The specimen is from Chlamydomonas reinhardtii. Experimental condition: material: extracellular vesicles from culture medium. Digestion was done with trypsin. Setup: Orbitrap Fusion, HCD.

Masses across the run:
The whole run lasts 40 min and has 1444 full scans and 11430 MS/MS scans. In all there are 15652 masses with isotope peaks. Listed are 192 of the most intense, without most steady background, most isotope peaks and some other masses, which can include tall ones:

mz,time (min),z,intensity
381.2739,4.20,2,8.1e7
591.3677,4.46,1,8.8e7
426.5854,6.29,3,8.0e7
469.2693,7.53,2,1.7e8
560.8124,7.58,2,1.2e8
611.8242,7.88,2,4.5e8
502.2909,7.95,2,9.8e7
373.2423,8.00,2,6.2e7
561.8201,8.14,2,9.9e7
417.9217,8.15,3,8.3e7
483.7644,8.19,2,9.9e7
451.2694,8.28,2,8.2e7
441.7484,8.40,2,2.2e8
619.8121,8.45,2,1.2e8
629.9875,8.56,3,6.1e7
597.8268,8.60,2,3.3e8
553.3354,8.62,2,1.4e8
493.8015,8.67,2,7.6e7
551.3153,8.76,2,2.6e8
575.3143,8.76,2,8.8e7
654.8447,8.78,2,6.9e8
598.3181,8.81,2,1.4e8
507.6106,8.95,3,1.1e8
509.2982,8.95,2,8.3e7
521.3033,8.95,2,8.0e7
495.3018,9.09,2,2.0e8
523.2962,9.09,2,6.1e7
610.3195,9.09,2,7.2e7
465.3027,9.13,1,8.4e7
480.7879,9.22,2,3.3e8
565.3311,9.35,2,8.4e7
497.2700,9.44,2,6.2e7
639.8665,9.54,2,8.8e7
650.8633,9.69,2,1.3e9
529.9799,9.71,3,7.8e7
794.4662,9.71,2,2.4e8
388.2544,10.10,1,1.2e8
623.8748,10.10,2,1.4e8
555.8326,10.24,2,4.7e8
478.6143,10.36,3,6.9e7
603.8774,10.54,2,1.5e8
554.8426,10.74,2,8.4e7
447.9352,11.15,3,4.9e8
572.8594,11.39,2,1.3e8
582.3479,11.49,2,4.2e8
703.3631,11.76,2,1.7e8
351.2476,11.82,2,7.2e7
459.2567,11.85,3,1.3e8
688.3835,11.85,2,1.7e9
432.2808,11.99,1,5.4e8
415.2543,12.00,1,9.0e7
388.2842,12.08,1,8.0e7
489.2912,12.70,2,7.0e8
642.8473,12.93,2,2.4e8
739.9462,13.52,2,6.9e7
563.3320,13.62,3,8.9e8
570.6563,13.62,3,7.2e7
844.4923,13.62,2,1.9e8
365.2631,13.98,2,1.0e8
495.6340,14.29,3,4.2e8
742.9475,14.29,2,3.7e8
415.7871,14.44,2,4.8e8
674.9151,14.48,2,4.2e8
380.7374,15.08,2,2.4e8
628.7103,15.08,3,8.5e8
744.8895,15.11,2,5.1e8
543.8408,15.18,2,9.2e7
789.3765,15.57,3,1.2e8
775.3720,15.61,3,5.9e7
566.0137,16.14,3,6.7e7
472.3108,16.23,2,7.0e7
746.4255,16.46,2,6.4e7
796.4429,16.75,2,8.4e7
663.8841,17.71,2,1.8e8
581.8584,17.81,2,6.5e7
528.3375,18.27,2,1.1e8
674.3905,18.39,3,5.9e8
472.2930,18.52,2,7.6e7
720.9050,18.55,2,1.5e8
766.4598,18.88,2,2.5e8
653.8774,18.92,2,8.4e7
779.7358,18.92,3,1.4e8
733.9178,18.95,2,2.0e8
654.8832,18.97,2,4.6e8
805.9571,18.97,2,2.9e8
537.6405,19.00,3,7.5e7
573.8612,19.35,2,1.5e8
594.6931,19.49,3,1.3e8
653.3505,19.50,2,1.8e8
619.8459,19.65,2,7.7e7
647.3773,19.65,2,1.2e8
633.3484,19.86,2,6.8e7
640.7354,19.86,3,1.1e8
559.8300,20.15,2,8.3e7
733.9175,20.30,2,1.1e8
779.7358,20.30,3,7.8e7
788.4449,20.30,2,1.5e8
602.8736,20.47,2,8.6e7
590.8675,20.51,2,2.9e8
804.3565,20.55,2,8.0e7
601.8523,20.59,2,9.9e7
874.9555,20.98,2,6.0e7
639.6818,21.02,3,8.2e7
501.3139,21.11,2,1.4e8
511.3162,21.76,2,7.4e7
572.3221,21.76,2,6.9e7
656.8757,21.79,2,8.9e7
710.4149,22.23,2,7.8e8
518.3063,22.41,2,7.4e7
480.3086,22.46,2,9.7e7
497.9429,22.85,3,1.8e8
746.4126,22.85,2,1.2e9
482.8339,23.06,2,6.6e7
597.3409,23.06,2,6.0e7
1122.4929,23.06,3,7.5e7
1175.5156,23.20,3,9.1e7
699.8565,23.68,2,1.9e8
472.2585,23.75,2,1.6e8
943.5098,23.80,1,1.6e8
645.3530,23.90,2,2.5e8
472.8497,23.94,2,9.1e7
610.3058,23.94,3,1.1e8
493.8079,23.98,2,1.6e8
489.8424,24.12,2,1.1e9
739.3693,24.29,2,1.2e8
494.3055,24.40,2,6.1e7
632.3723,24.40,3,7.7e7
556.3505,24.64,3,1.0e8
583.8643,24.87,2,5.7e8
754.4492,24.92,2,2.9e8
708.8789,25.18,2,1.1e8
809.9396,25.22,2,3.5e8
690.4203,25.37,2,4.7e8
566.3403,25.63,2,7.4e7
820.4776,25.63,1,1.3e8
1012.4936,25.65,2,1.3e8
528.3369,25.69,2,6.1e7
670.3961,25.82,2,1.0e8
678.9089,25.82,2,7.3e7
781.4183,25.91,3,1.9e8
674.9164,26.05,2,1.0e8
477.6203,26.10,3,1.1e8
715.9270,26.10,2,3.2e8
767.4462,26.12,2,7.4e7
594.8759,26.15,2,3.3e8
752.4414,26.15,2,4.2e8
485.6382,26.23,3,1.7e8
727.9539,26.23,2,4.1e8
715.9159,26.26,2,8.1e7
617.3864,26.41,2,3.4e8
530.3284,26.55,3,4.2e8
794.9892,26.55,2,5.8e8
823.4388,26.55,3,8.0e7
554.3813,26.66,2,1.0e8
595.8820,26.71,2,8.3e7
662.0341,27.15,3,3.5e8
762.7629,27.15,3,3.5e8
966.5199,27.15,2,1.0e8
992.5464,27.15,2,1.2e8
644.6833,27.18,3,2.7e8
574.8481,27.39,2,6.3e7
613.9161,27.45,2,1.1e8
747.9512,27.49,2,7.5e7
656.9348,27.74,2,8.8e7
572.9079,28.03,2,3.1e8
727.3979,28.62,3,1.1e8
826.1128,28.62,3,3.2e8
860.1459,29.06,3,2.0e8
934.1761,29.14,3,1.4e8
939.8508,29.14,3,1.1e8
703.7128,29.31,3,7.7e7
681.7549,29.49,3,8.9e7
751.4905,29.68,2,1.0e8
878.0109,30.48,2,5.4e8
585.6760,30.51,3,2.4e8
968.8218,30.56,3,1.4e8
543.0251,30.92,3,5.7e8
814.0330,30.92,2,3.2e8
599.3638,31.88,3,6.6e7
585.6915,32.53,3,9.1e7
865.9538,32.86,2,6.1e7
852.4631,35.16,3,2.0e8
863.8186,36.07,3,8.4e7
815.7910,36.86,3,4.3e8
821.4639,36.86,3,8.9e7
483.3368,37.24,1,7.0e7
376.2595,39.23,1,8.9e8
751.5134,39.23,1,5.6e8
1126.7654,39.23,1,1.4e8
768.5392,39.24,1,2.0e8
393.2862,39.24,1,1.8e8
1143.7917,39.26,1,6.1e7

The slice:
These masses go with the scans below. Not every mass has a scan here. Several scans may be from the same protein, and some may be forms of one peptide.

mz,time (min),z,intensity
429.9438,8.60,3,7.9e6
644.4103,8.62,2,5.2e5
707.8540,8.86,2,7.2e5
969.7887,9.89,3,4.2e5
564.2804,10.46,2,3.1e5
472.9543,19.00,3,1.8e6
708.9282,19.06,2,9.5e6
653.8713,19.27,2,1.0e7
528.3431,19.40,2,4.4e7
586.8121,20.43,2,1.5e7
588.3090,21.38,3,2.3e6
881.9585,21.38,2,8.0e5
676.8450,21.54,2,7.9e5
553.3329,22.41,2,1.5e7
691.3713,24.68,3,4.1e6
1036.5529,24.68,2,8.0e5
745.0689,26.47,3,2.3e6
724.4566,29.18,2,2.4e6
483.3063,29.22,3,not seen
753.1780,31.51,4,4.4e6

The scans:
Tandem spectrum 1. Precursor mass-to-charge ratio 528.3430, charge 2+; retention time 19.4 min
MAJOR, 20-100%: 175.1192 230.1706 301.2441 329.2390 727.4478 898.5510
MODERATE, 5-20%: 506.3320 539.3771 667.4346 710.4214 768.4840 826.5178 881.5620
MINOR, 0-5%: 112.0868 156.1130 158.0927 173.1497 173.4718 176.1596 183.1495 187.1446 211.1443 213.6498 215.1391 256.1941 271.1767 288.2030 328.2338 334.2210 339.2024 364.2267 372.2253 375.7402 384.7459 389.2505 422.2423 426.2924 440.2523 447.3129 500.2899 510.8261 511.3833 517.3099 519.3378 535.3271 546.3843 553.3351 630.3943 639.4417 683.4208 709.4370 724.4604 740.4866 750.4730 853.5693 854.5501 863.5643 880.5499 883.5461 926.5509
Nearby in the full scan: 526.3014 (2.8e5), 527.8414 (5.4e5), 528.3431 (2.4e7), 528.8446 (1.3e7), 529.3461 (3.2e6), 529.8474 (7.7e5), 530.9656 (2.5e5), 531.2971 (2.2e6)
Best match: (tmt)-VPLQTLR [99%]
Fragment matches: {"y6": 727.4478, "b1": 329.2390, "whole tag": 230.1706, "a1": 301.2441, "y1": 175.1192, "b5": 768.4840, "b4": 667.4346, "b3": 539.3771, "b6": 881.5620, "y6-NH3": 710.4214, "b5-H2O": 750.4730, "y2-NH3": 271.1767, "precursor-H2O++": 519.3378, "PLQ internal": 339.2024, "y1-NH3": 158.0927, "PLQT internal": 440.2523, "y3-NH3": 372.2253, "y4": 517.3099, "y2": 288.2030, "y5": 630.3943, "a6": 853.5693, "a4": 639.4417, "b6-H2O": 863.5643, "y6-H2O": 709.4370, "TL-CO internal": 187.1446, "y6++": 364.2267, "TL internal": 215.1391, "PLQTL internal": 553.3351, "a5": 740.4866, "PL internal": 211.1443, "b2": 426.2924, "PL-CO internal": 183.1495, "immonium R-NH3": 112.0868, "y3": 389.2505, "a3": 511.3833}

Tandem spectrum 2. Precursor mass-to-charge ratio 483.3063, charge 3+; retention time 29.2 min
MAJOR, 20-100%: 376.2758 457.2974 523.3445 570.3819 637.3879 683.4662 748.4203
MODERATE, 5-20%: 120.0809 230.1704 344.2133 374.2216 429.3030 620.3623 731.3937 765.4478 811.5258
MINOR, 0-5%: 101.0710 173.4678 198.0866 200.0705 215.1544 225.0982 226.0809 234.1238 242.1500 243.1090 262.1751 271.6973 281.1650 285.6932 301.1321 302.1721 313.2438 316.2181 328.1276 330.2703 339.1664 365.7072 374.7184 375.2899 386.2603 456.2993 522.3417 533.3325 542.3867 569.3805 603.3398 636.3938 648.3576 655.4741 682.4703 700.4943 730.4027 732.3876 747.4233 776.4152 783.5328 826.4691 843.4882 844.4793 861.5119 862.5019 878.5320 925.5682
Best match: (tmt)-NILLQNFK(tmt) [99%]
Fragment matches: {"b3": 570.3819, "b2": 457.2974, "y1": 376.2758, "y3": 637.3879, "b4": 683.4662, "y2": 523.3445, "y4-NH3": 748.4203, "b1": 344.2133, "a2": 429.3030, "y3-NH3": 620.3623, "whole tag": 230.1704, "immonium F": 120.0809, "b5": 811.5258, "y4": 765.4478, "a3": 542.3867, "y5-NH3": 861.5119, "immonium Q": 101.0710, "b6": 925.5682, "LQ internal": 242.1500, "a4": 655.4741, "y2++": 262.1751, "y5": 878.5320, "QN internal": 243.1090, "a5": 783.5328, "a1": 316.2181}

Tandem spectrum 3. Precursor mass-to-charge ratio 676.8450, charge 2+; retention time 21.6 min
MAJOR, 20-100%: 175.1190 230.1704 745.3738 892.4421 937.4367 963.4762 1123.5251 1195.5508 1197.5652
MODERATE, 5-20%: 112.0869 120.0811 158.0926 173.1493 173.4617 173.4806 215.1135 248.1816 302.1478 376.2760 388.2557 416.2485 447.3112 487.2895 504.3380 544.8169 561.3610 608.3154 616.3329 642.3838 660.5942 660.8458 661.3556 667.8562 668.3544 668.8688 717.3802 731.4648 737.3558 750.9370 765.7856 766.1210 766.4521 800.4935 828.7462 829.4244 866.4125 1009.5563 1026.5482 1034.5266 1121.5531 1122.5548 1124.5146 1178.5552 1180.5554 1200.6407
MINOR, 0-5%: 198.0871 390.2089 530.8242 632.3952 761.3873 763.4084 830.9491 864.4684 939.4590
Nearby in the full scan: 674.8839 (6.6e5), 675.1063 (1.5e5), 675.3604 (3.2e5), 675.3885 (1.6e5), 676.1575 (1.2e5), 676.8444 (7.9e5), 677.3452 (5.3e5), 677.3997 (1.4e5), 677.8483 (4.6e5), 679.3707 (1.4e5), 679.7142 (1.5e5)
Best match: (tmt)-WAEEFAASGR [99%]
Fragment matches: {"whole tag": 230.1704, "y9": 937.4367, "b4": 745.3738, "y1": 175.1190, "b5": 892.4421, "b6": 963.4762, "y6": 608.3154, "b7": 1034.5266, "b1": 416.2485, "y8": 866.4125, "y7": 737.3558, "immonium F": 120.0811, "b9": 1178.5552, "y1-NH3": 158.0926, "b3": 616.3329, "a1": 388.2557, "b2": 487.2895, "y3-NH3": 302.1478, "b8 isotope": 1122.5548, "a4": 717.3802, "y2-NH3": 215.1135, "b8": 1121.5531, "immonium R-NH3": 112.0869, "y4": 390.2089}

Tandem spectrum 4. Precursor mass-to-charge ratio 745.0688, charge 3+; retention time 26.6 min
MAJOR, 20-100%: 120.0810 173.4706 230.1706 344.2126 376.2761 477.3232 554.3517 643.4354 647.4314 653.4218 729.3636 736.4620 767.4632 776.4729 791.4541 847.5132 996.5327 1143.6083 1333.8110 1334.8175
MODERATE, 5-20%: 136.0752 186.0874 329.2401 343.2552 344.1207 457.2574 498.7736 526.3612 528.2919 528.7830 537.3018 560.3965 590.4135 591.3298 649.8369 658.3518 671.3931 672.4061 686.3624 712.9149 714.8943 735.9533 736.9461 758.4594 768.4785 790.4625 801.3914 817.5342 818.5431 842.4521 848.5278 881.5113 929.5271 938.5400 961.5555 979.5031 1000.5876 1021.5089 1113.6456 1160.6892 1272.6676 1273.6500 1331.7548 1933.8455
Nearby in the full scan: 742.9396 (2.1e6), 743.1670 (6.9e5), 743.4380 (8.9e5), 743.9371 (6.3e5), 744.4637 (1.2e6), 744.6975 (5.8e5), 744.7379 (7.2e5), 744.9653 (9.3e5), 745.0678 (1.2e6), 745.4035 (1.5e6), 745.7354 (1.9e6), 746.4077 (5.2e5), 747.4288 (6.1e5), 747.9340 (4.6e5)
Best match: (tmt)-NPLVNNDFENAEGLTK(tmt) [99%]
Fragment matches: {"y4": 647.4314, "b4": 653.4218, "y2": 477.3232, "b7": 996.5327, "y1": 376.2761, "b3": 554.3517, "y5": 776.4729, "whole tag": 230.1706, "b1": 344.2126, "immonium F": 120.0810, "b5": 767.4632, "b8": 1143.6083, "y6": 847.5132, "y7": 961.5555, "NND internal": 344.1207, "y3": 590.4135, "b6": 881.5113, "y5-H2O": 758.4594, "NA internal": 186.0874, "a3": 526.3612, "b7-NH3": 979.5031}

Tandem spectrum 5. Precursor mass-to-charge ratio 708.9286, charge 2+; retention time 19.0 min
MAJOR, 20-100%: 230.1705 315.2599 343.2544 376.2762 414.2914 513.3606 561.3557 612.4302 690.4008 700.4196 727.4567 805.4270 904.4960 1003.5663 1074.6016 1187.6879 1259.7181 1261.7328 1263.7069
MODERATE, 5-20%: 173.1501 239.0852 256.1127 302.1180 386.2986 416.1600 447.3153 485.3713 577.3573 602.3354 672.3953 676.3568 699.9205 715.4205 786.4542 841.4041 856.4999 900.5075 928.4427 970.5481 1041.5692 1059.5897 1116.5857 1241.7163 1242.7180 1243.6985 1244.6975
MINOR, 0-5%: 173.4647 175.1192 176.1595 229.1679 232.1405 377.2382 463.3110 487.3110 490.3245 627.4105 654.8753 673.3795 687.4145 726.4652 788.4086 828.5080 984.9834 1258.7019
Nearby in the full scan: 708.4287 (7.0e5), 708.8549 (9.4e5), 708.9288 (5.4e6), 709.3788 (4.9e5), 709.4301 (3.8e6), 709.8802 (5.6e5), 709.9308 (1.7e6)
Best match: (tmt)-LAVVDENAK(tmt) [99%]
Fragment matches: {"whole tag": 230.1705, "y8": 1074.6016, "y6": 904.4960, "b2": 414.2914, "b5": 727.4567, "b3": 513.3606, "y4": 690.4008, "y5": 805.4270, "b1": 343.2544, "y7": 1003.5663, "b4": 612.4302, "y1": 376.2762, "precursor-NH3++": 700.4196, "a1": 315.2599, "y3": 561.3557, "b6": 856.4999, "precursor-H2O++": 699.9205, "y2": 447.3153, "b7": 970.5481, "a3": 485.3713, "a2": 386.2986, "y4-H2O": 672.3953, "a6": 828.5080, "y4-NH3": 673.3795}

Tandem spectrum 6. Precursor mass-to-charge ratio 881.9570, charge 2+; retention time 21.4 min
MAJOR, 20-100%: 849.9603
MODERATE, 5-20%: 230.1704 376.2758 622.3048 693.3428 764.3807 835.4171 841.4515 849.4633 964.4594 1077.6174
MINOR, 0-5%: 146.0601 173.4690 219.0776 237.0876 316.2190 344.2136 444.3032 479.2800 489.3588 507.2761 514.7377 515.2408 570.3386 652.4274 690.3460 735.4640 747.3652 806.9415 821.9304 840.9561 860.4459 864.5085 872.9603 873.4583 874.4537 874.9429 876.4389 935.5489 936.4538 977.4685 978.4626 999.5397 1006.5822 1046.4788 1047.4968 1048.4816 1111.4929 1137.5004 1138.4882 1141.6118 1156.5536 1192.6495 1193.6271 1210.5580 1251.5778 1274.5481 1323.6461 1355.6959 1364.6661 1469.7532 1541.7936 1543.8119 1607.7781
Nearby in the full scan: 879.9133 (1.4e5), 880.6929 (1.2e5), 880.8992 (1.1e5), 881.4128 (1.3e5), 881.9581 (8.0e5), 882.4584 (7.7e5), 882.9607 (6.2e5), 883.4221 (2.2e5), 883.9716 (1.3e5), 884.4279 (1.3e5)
Best match: (tmt)-NYDAAAEM(ox)YIK(tmt) [99%]
Fragment matches: {"precursor-CH4SO++": 849.9603, "b3": 622.3048, "y1": 376.2758, "whole tag": 230.1704, "y8-CH4SO": 1077.6174, "b5": 764.3807, "b7": 964.4594, "b6": 835.4171, "b4": 693.3428, "y4-CH4SO": 735.4640, "b1": 344.2136, "b8-CH4SO": 1047.4968, "y5-CH4SO": 864.5085, "y7-CH4SO": 1006.5822, "y2": 489.3588, "b9-CH4SO": 1210.5580, "precursor-H2O++ isotope": 873.4583, "b10-CH4SO": 1323.6461, "a2": 479.2800, "y9-CH4SO": 1192.6495, "y3": 652.4274, "b2": 507.2761, "y8": 1141.6118, "b8": 1111.4929, "precursor-H2O++": 872.9603, "a1": 316.2190, "y6": 999.5397, "b9": 1274.5481}

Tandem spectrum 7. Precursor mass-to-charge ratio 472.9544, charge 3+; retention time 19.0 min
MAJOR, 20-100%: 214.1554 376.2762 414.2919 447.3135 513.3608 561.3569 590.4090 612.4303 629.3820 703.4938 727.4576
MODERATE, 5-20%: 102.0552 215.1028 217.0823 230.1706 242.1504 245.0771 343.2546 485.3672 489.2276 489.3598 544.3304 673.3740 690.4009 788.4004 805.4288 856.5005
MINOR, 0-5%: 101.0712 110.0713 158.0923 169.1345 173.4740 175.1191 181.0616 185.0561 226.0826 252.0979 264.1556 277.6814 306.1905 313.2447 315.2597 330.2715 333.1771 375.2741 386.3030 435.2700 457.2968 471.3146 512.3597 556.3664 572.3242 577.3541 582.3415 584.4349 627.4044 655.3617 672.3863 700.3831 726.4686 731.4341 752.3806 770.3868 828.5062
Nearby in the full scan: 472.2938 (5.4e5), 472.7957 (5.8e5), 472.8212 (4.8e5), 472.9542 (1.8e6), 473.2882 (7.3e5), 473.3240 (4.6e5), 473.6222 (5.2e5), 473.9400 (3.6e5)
Same neutral mass as scan 5, at another charge and at about the same time. Shared peaks include scan 5's b4, b5, b6, y1, y2, y3, y4 and y5.
Best match: (tmt)-LAVVDENAK(tmt) [99%]
Fragment matches: {"b3": 513.3608, "y1": 376.2762, "b5": 727.4576, "b2": 414.2919, "y2": 447.3135, "b4": 612.4303, "y3": 561.3569, "whole tag": 230.1706, "y3-NH3": 544.3304, "b6": 856.5005, "y5-NH3": 788.4004, "y4-NH3": 673.3740, "b1": 343.2546, "a3": 485.3672, "DE internal": 245.0771, "y5": 805.4288, "immonium E": 102.0552, "DE-CO internal": 217.0823, "VD internal": 215.1028, "y4": 690.4009, "y4-H2O": 672.3863, "a1": 315.2597, "a6": 828.5062, "a4": 584.4349}

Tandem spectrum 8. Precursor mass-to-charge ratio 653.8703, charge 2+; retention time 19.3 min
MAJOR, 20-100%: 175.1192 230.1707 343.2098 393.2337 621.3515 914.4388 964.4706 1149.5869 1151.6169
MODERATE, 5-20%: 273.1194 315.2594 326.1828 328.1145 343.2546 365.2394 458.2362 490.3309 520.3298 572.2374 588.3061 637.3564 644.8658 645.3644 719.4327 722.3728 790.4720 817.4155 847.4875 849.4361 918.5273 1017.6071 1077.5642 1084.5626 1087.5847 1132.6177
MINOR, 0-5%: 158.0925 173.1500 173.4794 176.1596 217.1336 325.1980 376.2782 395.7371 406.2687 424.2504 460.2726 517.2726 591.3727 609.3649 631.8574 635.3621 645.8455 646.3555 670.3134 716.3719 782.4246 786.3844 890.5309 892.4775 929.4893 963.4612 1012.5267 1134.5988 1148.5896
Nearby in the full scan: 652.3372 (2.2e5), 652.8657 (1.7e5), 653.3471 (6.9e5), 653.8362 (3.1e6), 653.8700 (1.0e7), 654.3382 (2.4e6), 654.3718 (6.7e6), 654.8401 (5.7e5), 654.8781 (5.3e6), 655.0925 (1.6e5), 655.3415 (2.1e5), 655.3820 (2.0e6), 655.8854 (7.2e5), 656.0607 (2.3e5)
Best match: (tmt)-LFTQAGAVDR [99%]
Fragment matches: {"y9": 964.4706, "whole tag": 230.1707, "y1": 175.1192, "b9": 1132.6177, "y8": 817.4155, "b7": 918.5273, "b1": 343.2546, "b6": 847.4875, "b4": 719.4327, "a1": 315.2594, "b5": 790.4720, "precursor-NH3++": 645.3644, "b8": 1017.6071, "y6": 588.3061, "b2": 490.3309, "y2-NH3": 273.1194, "precursor-H2O++": 644.8658, "b3": 591.3727, "y7": 716.3719, "y1-NH3": 158.0925, "y5": 517.2726, "a7": 890.5309}

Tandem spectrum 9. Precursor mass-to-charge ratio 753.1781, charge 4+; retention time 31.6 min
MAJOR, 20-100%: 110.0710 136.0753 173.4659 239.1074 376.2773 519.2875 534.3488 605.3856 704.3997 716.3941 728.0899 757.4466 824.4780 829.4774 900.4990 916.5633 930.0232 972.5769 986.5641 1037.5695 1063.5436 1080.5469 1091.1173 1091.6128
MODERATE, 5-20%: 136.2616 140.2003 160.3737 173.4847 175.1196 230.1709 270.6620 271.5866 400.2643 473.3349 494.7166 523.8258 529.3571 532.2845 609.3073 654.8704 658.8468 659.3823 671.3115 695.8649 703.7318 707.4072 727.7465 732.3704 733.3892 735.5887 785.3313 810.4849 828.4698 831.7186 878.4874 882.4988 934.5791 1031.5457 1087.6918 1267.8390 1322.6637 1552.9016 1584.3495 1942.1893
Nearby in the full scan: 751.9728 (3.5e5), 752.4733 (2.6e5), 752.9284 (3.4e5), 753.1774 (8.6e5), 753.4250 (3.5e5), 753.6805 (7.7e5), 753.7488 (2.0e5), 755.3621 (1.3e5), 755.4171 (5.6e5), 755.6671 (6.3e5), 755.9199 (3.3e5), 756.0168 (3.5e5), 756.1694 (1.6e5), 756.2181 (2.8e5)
Best match: (tmt)-LSVNNAPVAGRPELPNIHALGLELER picked at isotope +1 [90%]
Fragment matches: {"b16++": 930.0232, "y8": 900.4990, "b17++": 986.5641, "y20++ isotope": 1091.6128, "y7": 829.4774, "immonium H": 110.0710, "y6": 716.3941, "y20++": 1091.1173, "b5": 757.4466, "b14++": 824.4780, "y9": 1037.5695, "y9++": 519.2875, "b18+++": 703.7318, "y20+++": 727.7465, "whole tag": 230.1709, "b6": 828.4698, "y1": 175.1196, "b3": 529.3571, "y8-H2O": 882.4988, "b11++": 654.8704, "y5": 659.3823}

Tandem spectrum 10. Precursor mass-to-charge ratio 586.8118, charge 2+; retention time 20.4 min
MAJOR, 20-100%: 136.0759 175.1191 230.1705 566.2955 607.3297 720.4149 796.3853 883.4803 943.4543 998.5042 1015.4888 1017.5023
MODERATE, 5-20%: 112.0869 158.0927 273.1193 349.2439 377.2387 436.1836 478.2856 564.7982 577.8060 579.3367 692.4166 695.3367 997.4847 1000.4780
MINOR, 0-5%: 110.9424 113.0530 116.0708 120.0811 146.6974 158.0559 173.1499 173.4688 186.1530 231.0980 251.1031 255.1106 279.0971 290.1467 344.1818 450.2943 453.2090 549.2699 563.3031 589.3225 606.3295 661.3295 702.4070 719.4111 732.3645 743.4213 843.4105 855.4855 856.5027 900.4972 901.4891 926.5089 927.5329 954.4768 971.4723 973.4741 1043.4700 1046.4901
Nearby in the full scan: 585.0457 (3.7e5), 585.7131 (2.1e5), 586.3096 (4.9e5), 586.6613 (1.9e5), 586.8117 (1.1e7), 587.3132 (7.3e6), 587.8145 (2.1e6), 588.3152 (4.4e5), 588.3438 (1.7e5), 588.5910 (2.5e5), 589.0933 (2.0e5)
Best match: (tmt)-FTELYDR [99%]
Fragment matches: {"y1": 175.1191, "b6": 998.5042, "b3": 607.3297, "b4": 720.4149, "y4": 566.2955, "y6": 796.3853, "whole tag": 230.1705, "b5": 883.4803, "immonium Y": 136.0759, "b1": 377.2387, "y2-NH3": 273.1193, "precursor-H2O++": 577.8060, "y1-NH3": 158.0927, "a3": 579.3367, "y3-NH3": 436.1836, "a1": 349.2439, "b2": 478.2856, "a4": 692.4166, "y5": 695.3367, "immonium R-NH3": 112.0869, "a5": 855.4855, "y3": 453.2090, "YD internal": 279.0971, "y2": 290.1467, "TE internal": 231.0980, "b4-H2O": 702.4070, "y4-NH3": 549.2699, "TEL internal": 344.1818, "b3-H2O": 589.3225, "YD-CO internal": 251.1031, "a2": 450.2943, "immonium F": 120.0811}

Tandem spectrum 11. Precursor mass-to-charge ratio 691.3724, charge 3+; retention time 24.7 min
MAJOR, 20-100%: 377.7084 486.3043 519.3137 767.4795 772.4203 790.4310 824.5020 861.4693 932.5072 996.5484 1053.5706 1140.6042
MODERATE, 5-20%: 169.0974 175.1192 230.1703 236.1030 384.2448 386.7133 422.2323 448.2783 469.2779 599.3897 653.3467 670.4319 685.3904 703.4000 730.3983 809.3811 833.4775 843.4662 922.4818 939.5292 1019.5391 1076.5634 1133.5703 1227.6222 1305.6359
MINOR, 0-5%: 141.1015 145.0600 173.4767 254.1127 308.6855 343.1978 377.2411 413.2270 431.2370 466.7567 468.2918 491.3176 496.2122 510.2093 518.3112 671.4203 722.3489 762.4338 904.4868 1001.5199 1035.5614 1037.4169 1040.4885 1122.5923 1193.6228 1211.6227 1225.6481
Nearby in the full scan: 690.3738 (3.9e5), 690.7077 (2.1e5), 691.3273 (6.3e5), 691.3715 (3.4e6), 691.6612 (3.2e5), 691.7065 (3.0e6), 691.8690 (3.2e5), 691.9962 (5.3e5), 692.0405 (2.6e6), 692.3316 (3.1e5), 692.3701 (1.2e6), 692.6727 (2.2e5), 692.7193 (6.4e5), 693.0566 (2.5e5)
Best match: (tmt)-FAAPSSAASGGN(deam)GPAIPTIR [99%]
Fragment matches: {"y4": 486.3043, "b3": 519.3137, "y8": 824.5020, "b6-H2O": 772.4203, "y7": 767.4795, "b7": 861.4693, "b6": 790.4310, "y11": 1053.5706, "b8": 932.5072, "y12": 1140.6042, "y10": 996.5484, "y9": 939.5292, "b5": 703.4000, "y1": 175.1192, "b2": 448.2783, "b5-H2O": 685.3904, "y5": 599.3897, "y4-NH3": 469.2779, "b13": 1305.6359, "b9": 1019.5391, "AP internal": 169.0974, "b7-H2O": 843.4662, "whole tag": 230.1703, "a7": 833.4775, "y6": 670.4319, "y7++": 384.2448, "b10": 1076.5634, "b1": 377.2411, "a6": 762.4338, "y12-H2O": 1122.5923, "y11-H2O": 1035.5614, "y4-H2O": 468.2918, "a3": 491.3176, "AP-CO internal": 141.1015, "SG internal": 145.0600, "b9-H2O": 1001.5199, "y13-H2O": 1193.6228}

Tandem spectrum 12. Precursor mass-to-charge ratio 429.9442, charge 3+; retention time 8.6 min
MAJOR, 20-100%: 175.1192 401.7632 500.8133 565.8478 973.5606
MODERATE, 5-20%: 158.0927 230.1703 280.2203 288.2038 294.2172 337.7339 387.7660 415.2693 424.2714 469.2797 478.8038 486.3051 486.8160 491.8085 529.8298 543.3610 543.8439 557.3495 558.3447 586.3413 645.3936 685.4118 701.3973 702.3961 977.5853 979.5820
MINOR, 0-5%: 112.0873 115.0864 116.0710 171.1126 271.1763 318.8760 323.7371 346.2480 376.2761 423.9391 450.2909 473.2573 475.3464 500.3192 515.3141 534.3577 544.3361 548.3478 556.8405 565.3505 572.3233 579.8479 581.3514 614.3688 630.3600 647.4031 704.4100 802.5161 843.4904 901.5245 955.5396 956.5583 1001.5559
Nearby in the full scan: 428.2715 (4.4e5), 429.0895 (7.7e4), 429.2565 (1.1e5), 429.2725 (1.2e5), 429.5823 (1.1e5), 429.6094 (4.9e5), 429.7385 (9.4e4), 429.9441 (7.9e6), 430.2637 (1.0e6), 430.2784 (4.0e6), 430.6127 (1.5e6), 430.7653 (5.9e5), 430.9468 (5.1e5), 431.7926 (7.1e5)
Best match: (tmt)-K(tmt)SQPTLR [99%]
Fragment matches: {"y1": 175.1192, "b3++": 401.7632, "b5++": 500.8133, "y4": 486.3051, "whole tag": 230.1703, "y6": 701.3973, "b6++": 557.3495, "b5-H2O++": 491.8085, "y1-NH3": 158.0927, "b2++": 337.7339, "precursor-NH3+++": 424.2714, "b1++": 294.2172, "y2": 288.2038, "y4-NH3": 469.2797, "precursor-H2O+++": 423.9391, "y2-NH3": 271.1763, "b4++": 450.2909, "immonium R-NH3": 112.0873, "y5": 614.3688, "b3": 802.5161, "b6-H2O++": 548.3478}

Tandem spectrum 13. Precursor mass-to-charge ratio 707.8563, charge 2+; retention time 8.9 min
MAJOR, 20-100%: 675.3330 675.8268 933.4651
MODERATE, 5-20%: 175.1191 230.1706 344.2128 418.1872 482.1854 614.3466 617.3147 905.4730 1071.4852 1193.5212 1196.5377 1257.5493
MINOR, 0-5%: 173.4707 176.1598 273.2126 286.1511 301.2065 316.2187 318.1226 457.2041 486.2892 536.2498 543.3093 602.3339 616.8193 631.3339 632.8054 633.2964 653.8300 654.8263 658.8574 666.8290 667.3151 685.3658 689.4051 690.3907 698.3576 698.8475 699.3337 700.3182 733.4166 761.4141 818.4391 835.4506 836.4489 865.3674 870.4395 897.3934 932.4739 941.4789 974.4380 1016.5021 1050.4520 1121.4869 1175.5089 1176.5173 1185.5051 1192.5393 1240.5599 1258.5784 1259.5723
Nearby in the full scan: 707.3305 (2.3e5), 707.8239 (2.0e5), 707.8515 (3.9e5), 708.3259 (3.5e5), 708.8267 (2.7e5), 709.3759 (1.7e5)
Best match: (tmt)-NPPSNMAPSDR [90%]
Fragment matches: {"whole tag": 230.1706, "y10": 1071.4852, "b1": 344.2128, "y1": 175.1191, "y10++": 536.2498, "precursor-NH3++": 699.3337, "precursor-H2O++": 698.8475, "y9": 974.4380, "b10": 1240.5599, "b7": 941.4789, "a1": 316.2187, "y4-NH3": 457.2041, "b6": 870.4395}
Apparently also in the isolation window: (tmt)-AGQGAFGNM(ox)C(cam)R (2+), giving y3 482.1854, b3 486.2892, b4 543.3093, b5 614.3466, b6 761.4141, b7 818.4391, b8 932.4739

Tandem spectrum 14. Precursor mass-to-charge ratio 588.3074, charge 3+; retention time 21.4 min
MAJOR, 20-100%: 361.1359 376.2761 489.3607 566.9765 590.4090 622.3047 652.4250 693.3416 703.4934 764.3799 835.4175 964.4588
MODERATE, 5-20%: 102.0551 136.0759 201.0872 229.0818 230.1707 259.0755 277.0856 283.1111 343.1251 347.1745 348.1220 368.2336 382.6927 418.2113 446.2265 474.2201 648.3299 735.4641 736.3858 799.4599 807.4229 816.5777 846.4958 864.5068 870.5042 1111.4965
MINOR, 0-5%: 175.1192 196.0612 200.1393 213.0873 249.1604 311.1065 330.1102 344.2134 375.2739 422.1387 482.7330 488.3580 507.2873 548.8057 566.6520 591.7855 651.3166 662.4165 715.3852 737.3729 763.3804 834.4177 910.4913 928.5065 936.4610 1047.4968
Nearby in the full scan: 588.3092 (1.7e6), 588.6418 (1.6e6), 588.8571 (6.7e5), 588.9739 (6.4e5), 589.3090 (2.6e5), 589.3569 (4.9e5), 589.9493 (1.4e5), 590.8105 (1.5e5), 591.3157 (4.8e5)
The same neutral mass as scan 6, at another charge and at about the same time. Recurring here: scan 6's b4, b5, b6, b7, b8, y1, y2 and y3.
Best match: (tmt)-NYDAAAEM(ox)YIK(tmt) [99%]
Fragment matches: {"y1": 376.2761, "b5": 764.3799, "y2": 489.3607, "y3": 652.4250, "b4": 693.3416, "b6": 835.4175, "b7": 964.4588, "b3": 622.3047, "precursor-CH4SO+++": 566.9765, "immonium Y": 136.0759, "y4-CH4SO": 735.4641, "b8": 1111.4965, "whole tag": 230.1707, "AE internal": 201.0872, "y4": 799.4599, "EM(ox) internal": 277.0856, "M(ox)Y-CO internal": 283.1111, "a5": 736.3858, "EM(ox)-H2O internal": 259.0755, "AEM(ox) internal": 348.1220, "y5-CH4SO": 864.5068, "immonium E": 102.0551, "a6": 807.4229, "AEM(ox)-H2O internal": 330.1102, "a7": 936.4610, "b8-CH4SO": 1047.4968, "y5": 928.5065, "b1": 344.2134, "y5-H2O": 910.4913, "M(ox)Y internal": 311.1065}

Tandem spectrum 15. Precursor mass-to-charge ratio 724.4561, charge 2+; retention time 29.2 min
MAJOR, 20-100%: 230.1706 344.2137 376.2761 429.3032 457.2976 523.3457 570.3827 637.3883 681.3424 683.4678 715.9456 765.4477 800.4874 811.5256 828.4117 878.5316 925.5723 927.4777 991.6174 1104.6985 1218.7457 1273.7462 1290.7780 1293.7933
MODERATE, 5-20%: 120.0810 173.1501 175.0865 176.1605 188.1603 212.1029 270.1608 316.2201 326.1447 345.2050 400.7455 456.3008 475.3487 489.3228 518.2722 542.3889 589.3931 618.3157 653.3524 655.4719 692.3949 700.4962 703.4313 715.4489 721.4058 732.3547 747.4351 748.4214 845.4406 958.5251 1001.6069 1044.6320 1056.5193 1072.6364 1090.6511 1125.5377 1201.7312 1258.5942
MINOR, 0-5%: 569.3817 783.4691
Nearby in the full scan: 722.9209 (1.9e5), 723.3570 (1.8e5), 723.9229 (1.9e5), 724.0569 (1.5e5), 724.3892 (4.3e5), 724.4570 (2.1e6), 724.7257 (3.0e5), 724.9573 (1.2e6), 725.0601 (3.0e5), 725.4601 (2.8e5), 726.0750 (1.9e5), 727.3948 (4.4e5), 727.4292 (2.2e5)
The same neutral mass as scan 2, at another charge and at about the same time. Recurring here: that scan's b4, b5, b6, y1, y2, y3, y4 and y5.
Best match: (tmt)-NILLQNFK(tmt) [99%]
Fragment matches: {"b3": 570.3827, "precursor-NH3++": 715.9456, "b2": 457.2976, "whole tag": 230.1706, "b1": 344.2137, "y5": 878.5316, "y4": 765.4477, "y6": 991.6174, "y1": 376.2761, "b4": 683.4678, "y3": 637.3883, "b5": 811.5256, "a2": 429.3032, "y2": 523.3457, "b6": 925.5723, "y7": 1104.6985, "y4-NH3": 748.4214, "precursor-H2O++": 715.4489, "b7": 1072.6364, "immonium F": 120.0810, "a1": 316.2201, "y4-H2O": 747.4351, "a4": 655.4719, "a3": 542.3889}

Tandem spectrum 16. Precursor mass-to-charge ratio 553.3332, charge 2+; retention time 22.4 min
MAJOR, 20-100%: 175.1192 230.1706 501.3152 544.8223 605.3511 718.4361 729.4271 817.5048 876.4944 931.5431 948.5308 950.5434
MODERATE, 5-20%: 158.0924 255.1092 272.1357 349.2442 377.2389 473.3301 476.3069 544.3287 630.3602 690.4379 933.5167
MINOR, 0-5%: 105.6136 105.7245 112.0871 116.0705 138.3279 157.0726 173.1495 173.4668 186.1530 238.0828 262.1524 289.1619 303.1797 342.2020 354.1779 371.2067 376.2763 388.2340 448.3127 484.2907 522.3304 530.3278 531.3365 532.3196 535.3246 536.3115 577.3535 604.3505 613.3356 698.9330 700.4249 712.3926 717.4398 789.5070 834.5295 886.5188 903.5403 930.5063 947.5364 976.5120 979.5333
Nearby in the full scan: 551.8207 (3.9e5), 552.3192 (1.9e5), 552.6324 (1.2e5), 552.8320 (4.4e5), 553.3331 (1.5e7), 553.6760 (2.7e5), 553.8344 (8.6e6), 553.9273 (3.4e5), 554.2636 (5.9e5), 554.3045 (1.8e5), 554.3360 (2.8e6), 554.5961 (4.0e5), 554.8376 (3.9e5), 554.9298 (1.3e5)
Best match: (tmt)-FVELVNR [99%]
Fragment matches: {"b4": 718.4361, "b3": 605.3511, "b5": 817.5048, "y1": 175.1192, "whole tag": 230.1706, "precursor-NH3++": 544.8223, "y6": 729.4271, "y4": 501.3152, "b6": 931.5431, "b1": 377.2389, "y2-NH3": 272.1357, "b2": 476.3069, "y5": 630.3602, "precursor-H2O++": 544.3287, "a1": 349.2442, "y1-NH3": 158.0924, "a4": 690.4379, "a3": 577.3535, "immonium R-NH3": 112.0871, "y3-NH3": 371.2067, "a5": 789.5070, "y2": 289.1619, "y3": 388.2340, "a2": 448.3127, "y4-NH3": 484.2907, "b4-H2O": 700.4249, "VEL internal": 342.2020, "y5-NH3": 613.3356}

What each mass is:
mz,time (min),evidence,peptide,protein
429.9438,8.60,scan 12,(tmt)-K(tmt)SQPTLR,rps3
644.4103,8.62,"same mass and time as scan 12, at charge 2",(tmt)-K(tmt)SQPTLR,rps3
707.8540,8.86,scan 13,(tmt)-NPPSNMAPSDR,IFT122
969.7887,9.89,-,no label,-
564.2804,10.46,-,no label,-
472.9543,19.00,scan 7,(tmt)-LAVVDENAK(tmt),IFT122
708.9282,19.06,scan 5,(tmt)-LAVVDENAK(tmt),IFT122
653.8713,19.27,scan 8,(tmt)-LFTQAGAVDR,IFT122
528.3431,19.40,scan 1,(tmt)-VPLQTLR,rps3
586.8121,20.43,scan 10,(tmt)-FTELYDR,IFT122
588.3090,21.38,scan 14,(tmt)-NYDAAAEM(ox)YIK(tmt),IFT122
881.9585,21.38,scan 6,(tmt)-NYDAAAEM(ox)YIK(tmt),IFT122
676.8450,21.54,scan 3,(tmt)-WAEEFAASGR,IFT122
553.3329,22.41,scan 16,(tmt)-FVELVNR,IFT122
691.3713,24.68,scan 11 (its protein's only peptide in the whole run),(tmt)-FAAPSSAASGGN(deam)GPAIPTIR,Pherophorin domain-containing protein (A0A2K3E425) (rests on one peptide)
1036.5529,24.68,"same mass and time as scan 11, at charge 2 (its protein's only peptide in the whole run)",(tmt)-FAAPSSAASGGN(deam)GPAIPTIR,Pherophorin domain-containing protein (A0A2K3E425) (rests on one peptide)
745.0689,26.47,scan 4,(tmt)-NPLVNNDFENAEGLTK(tmt),rps3
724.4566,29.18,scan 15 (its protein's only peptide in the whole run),(tmt)-NILLQNFK(tmt),rpoA (rests on one peptide)
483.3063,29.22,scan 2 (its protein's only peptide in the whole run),(tmt)-NILLQNFK(tmt),rpoA (rests on one peptide)
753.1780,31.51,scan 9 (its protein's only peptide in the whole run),(tmt)-LSVNNAPVAGRPELPNIHALGLELER picked at isotope +1,Pherophorin domain-containing protein (A0A2K3E425) (rests on one peptide)

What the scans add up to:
- Scans 1, 4 and 12: 3 peptides of Small ribosomal subunit protein uS3c (rps3, Q08365). These scans cover residues 257-263, 555-570 and 676-682 of its 712 residues.
- Scans 3, 5, 6, 7, 8, 10, 13, 14 and 16: 7 peptides of Intraflagellar transport protein 122 homolog (IFT122, H9CTG6). These scans cover residues 470-478, 615-621, 652-661, 678-687, 709-719, 877-887 and 893-899 of its 1239 residues.
- Scans 9 and 11: 2 peptides of Pherophorin domain-containing protein (CHLRE_02g142650v5, A0A2K3E425). These scans cover residues 793-812 and 935-960 of its 962 residues.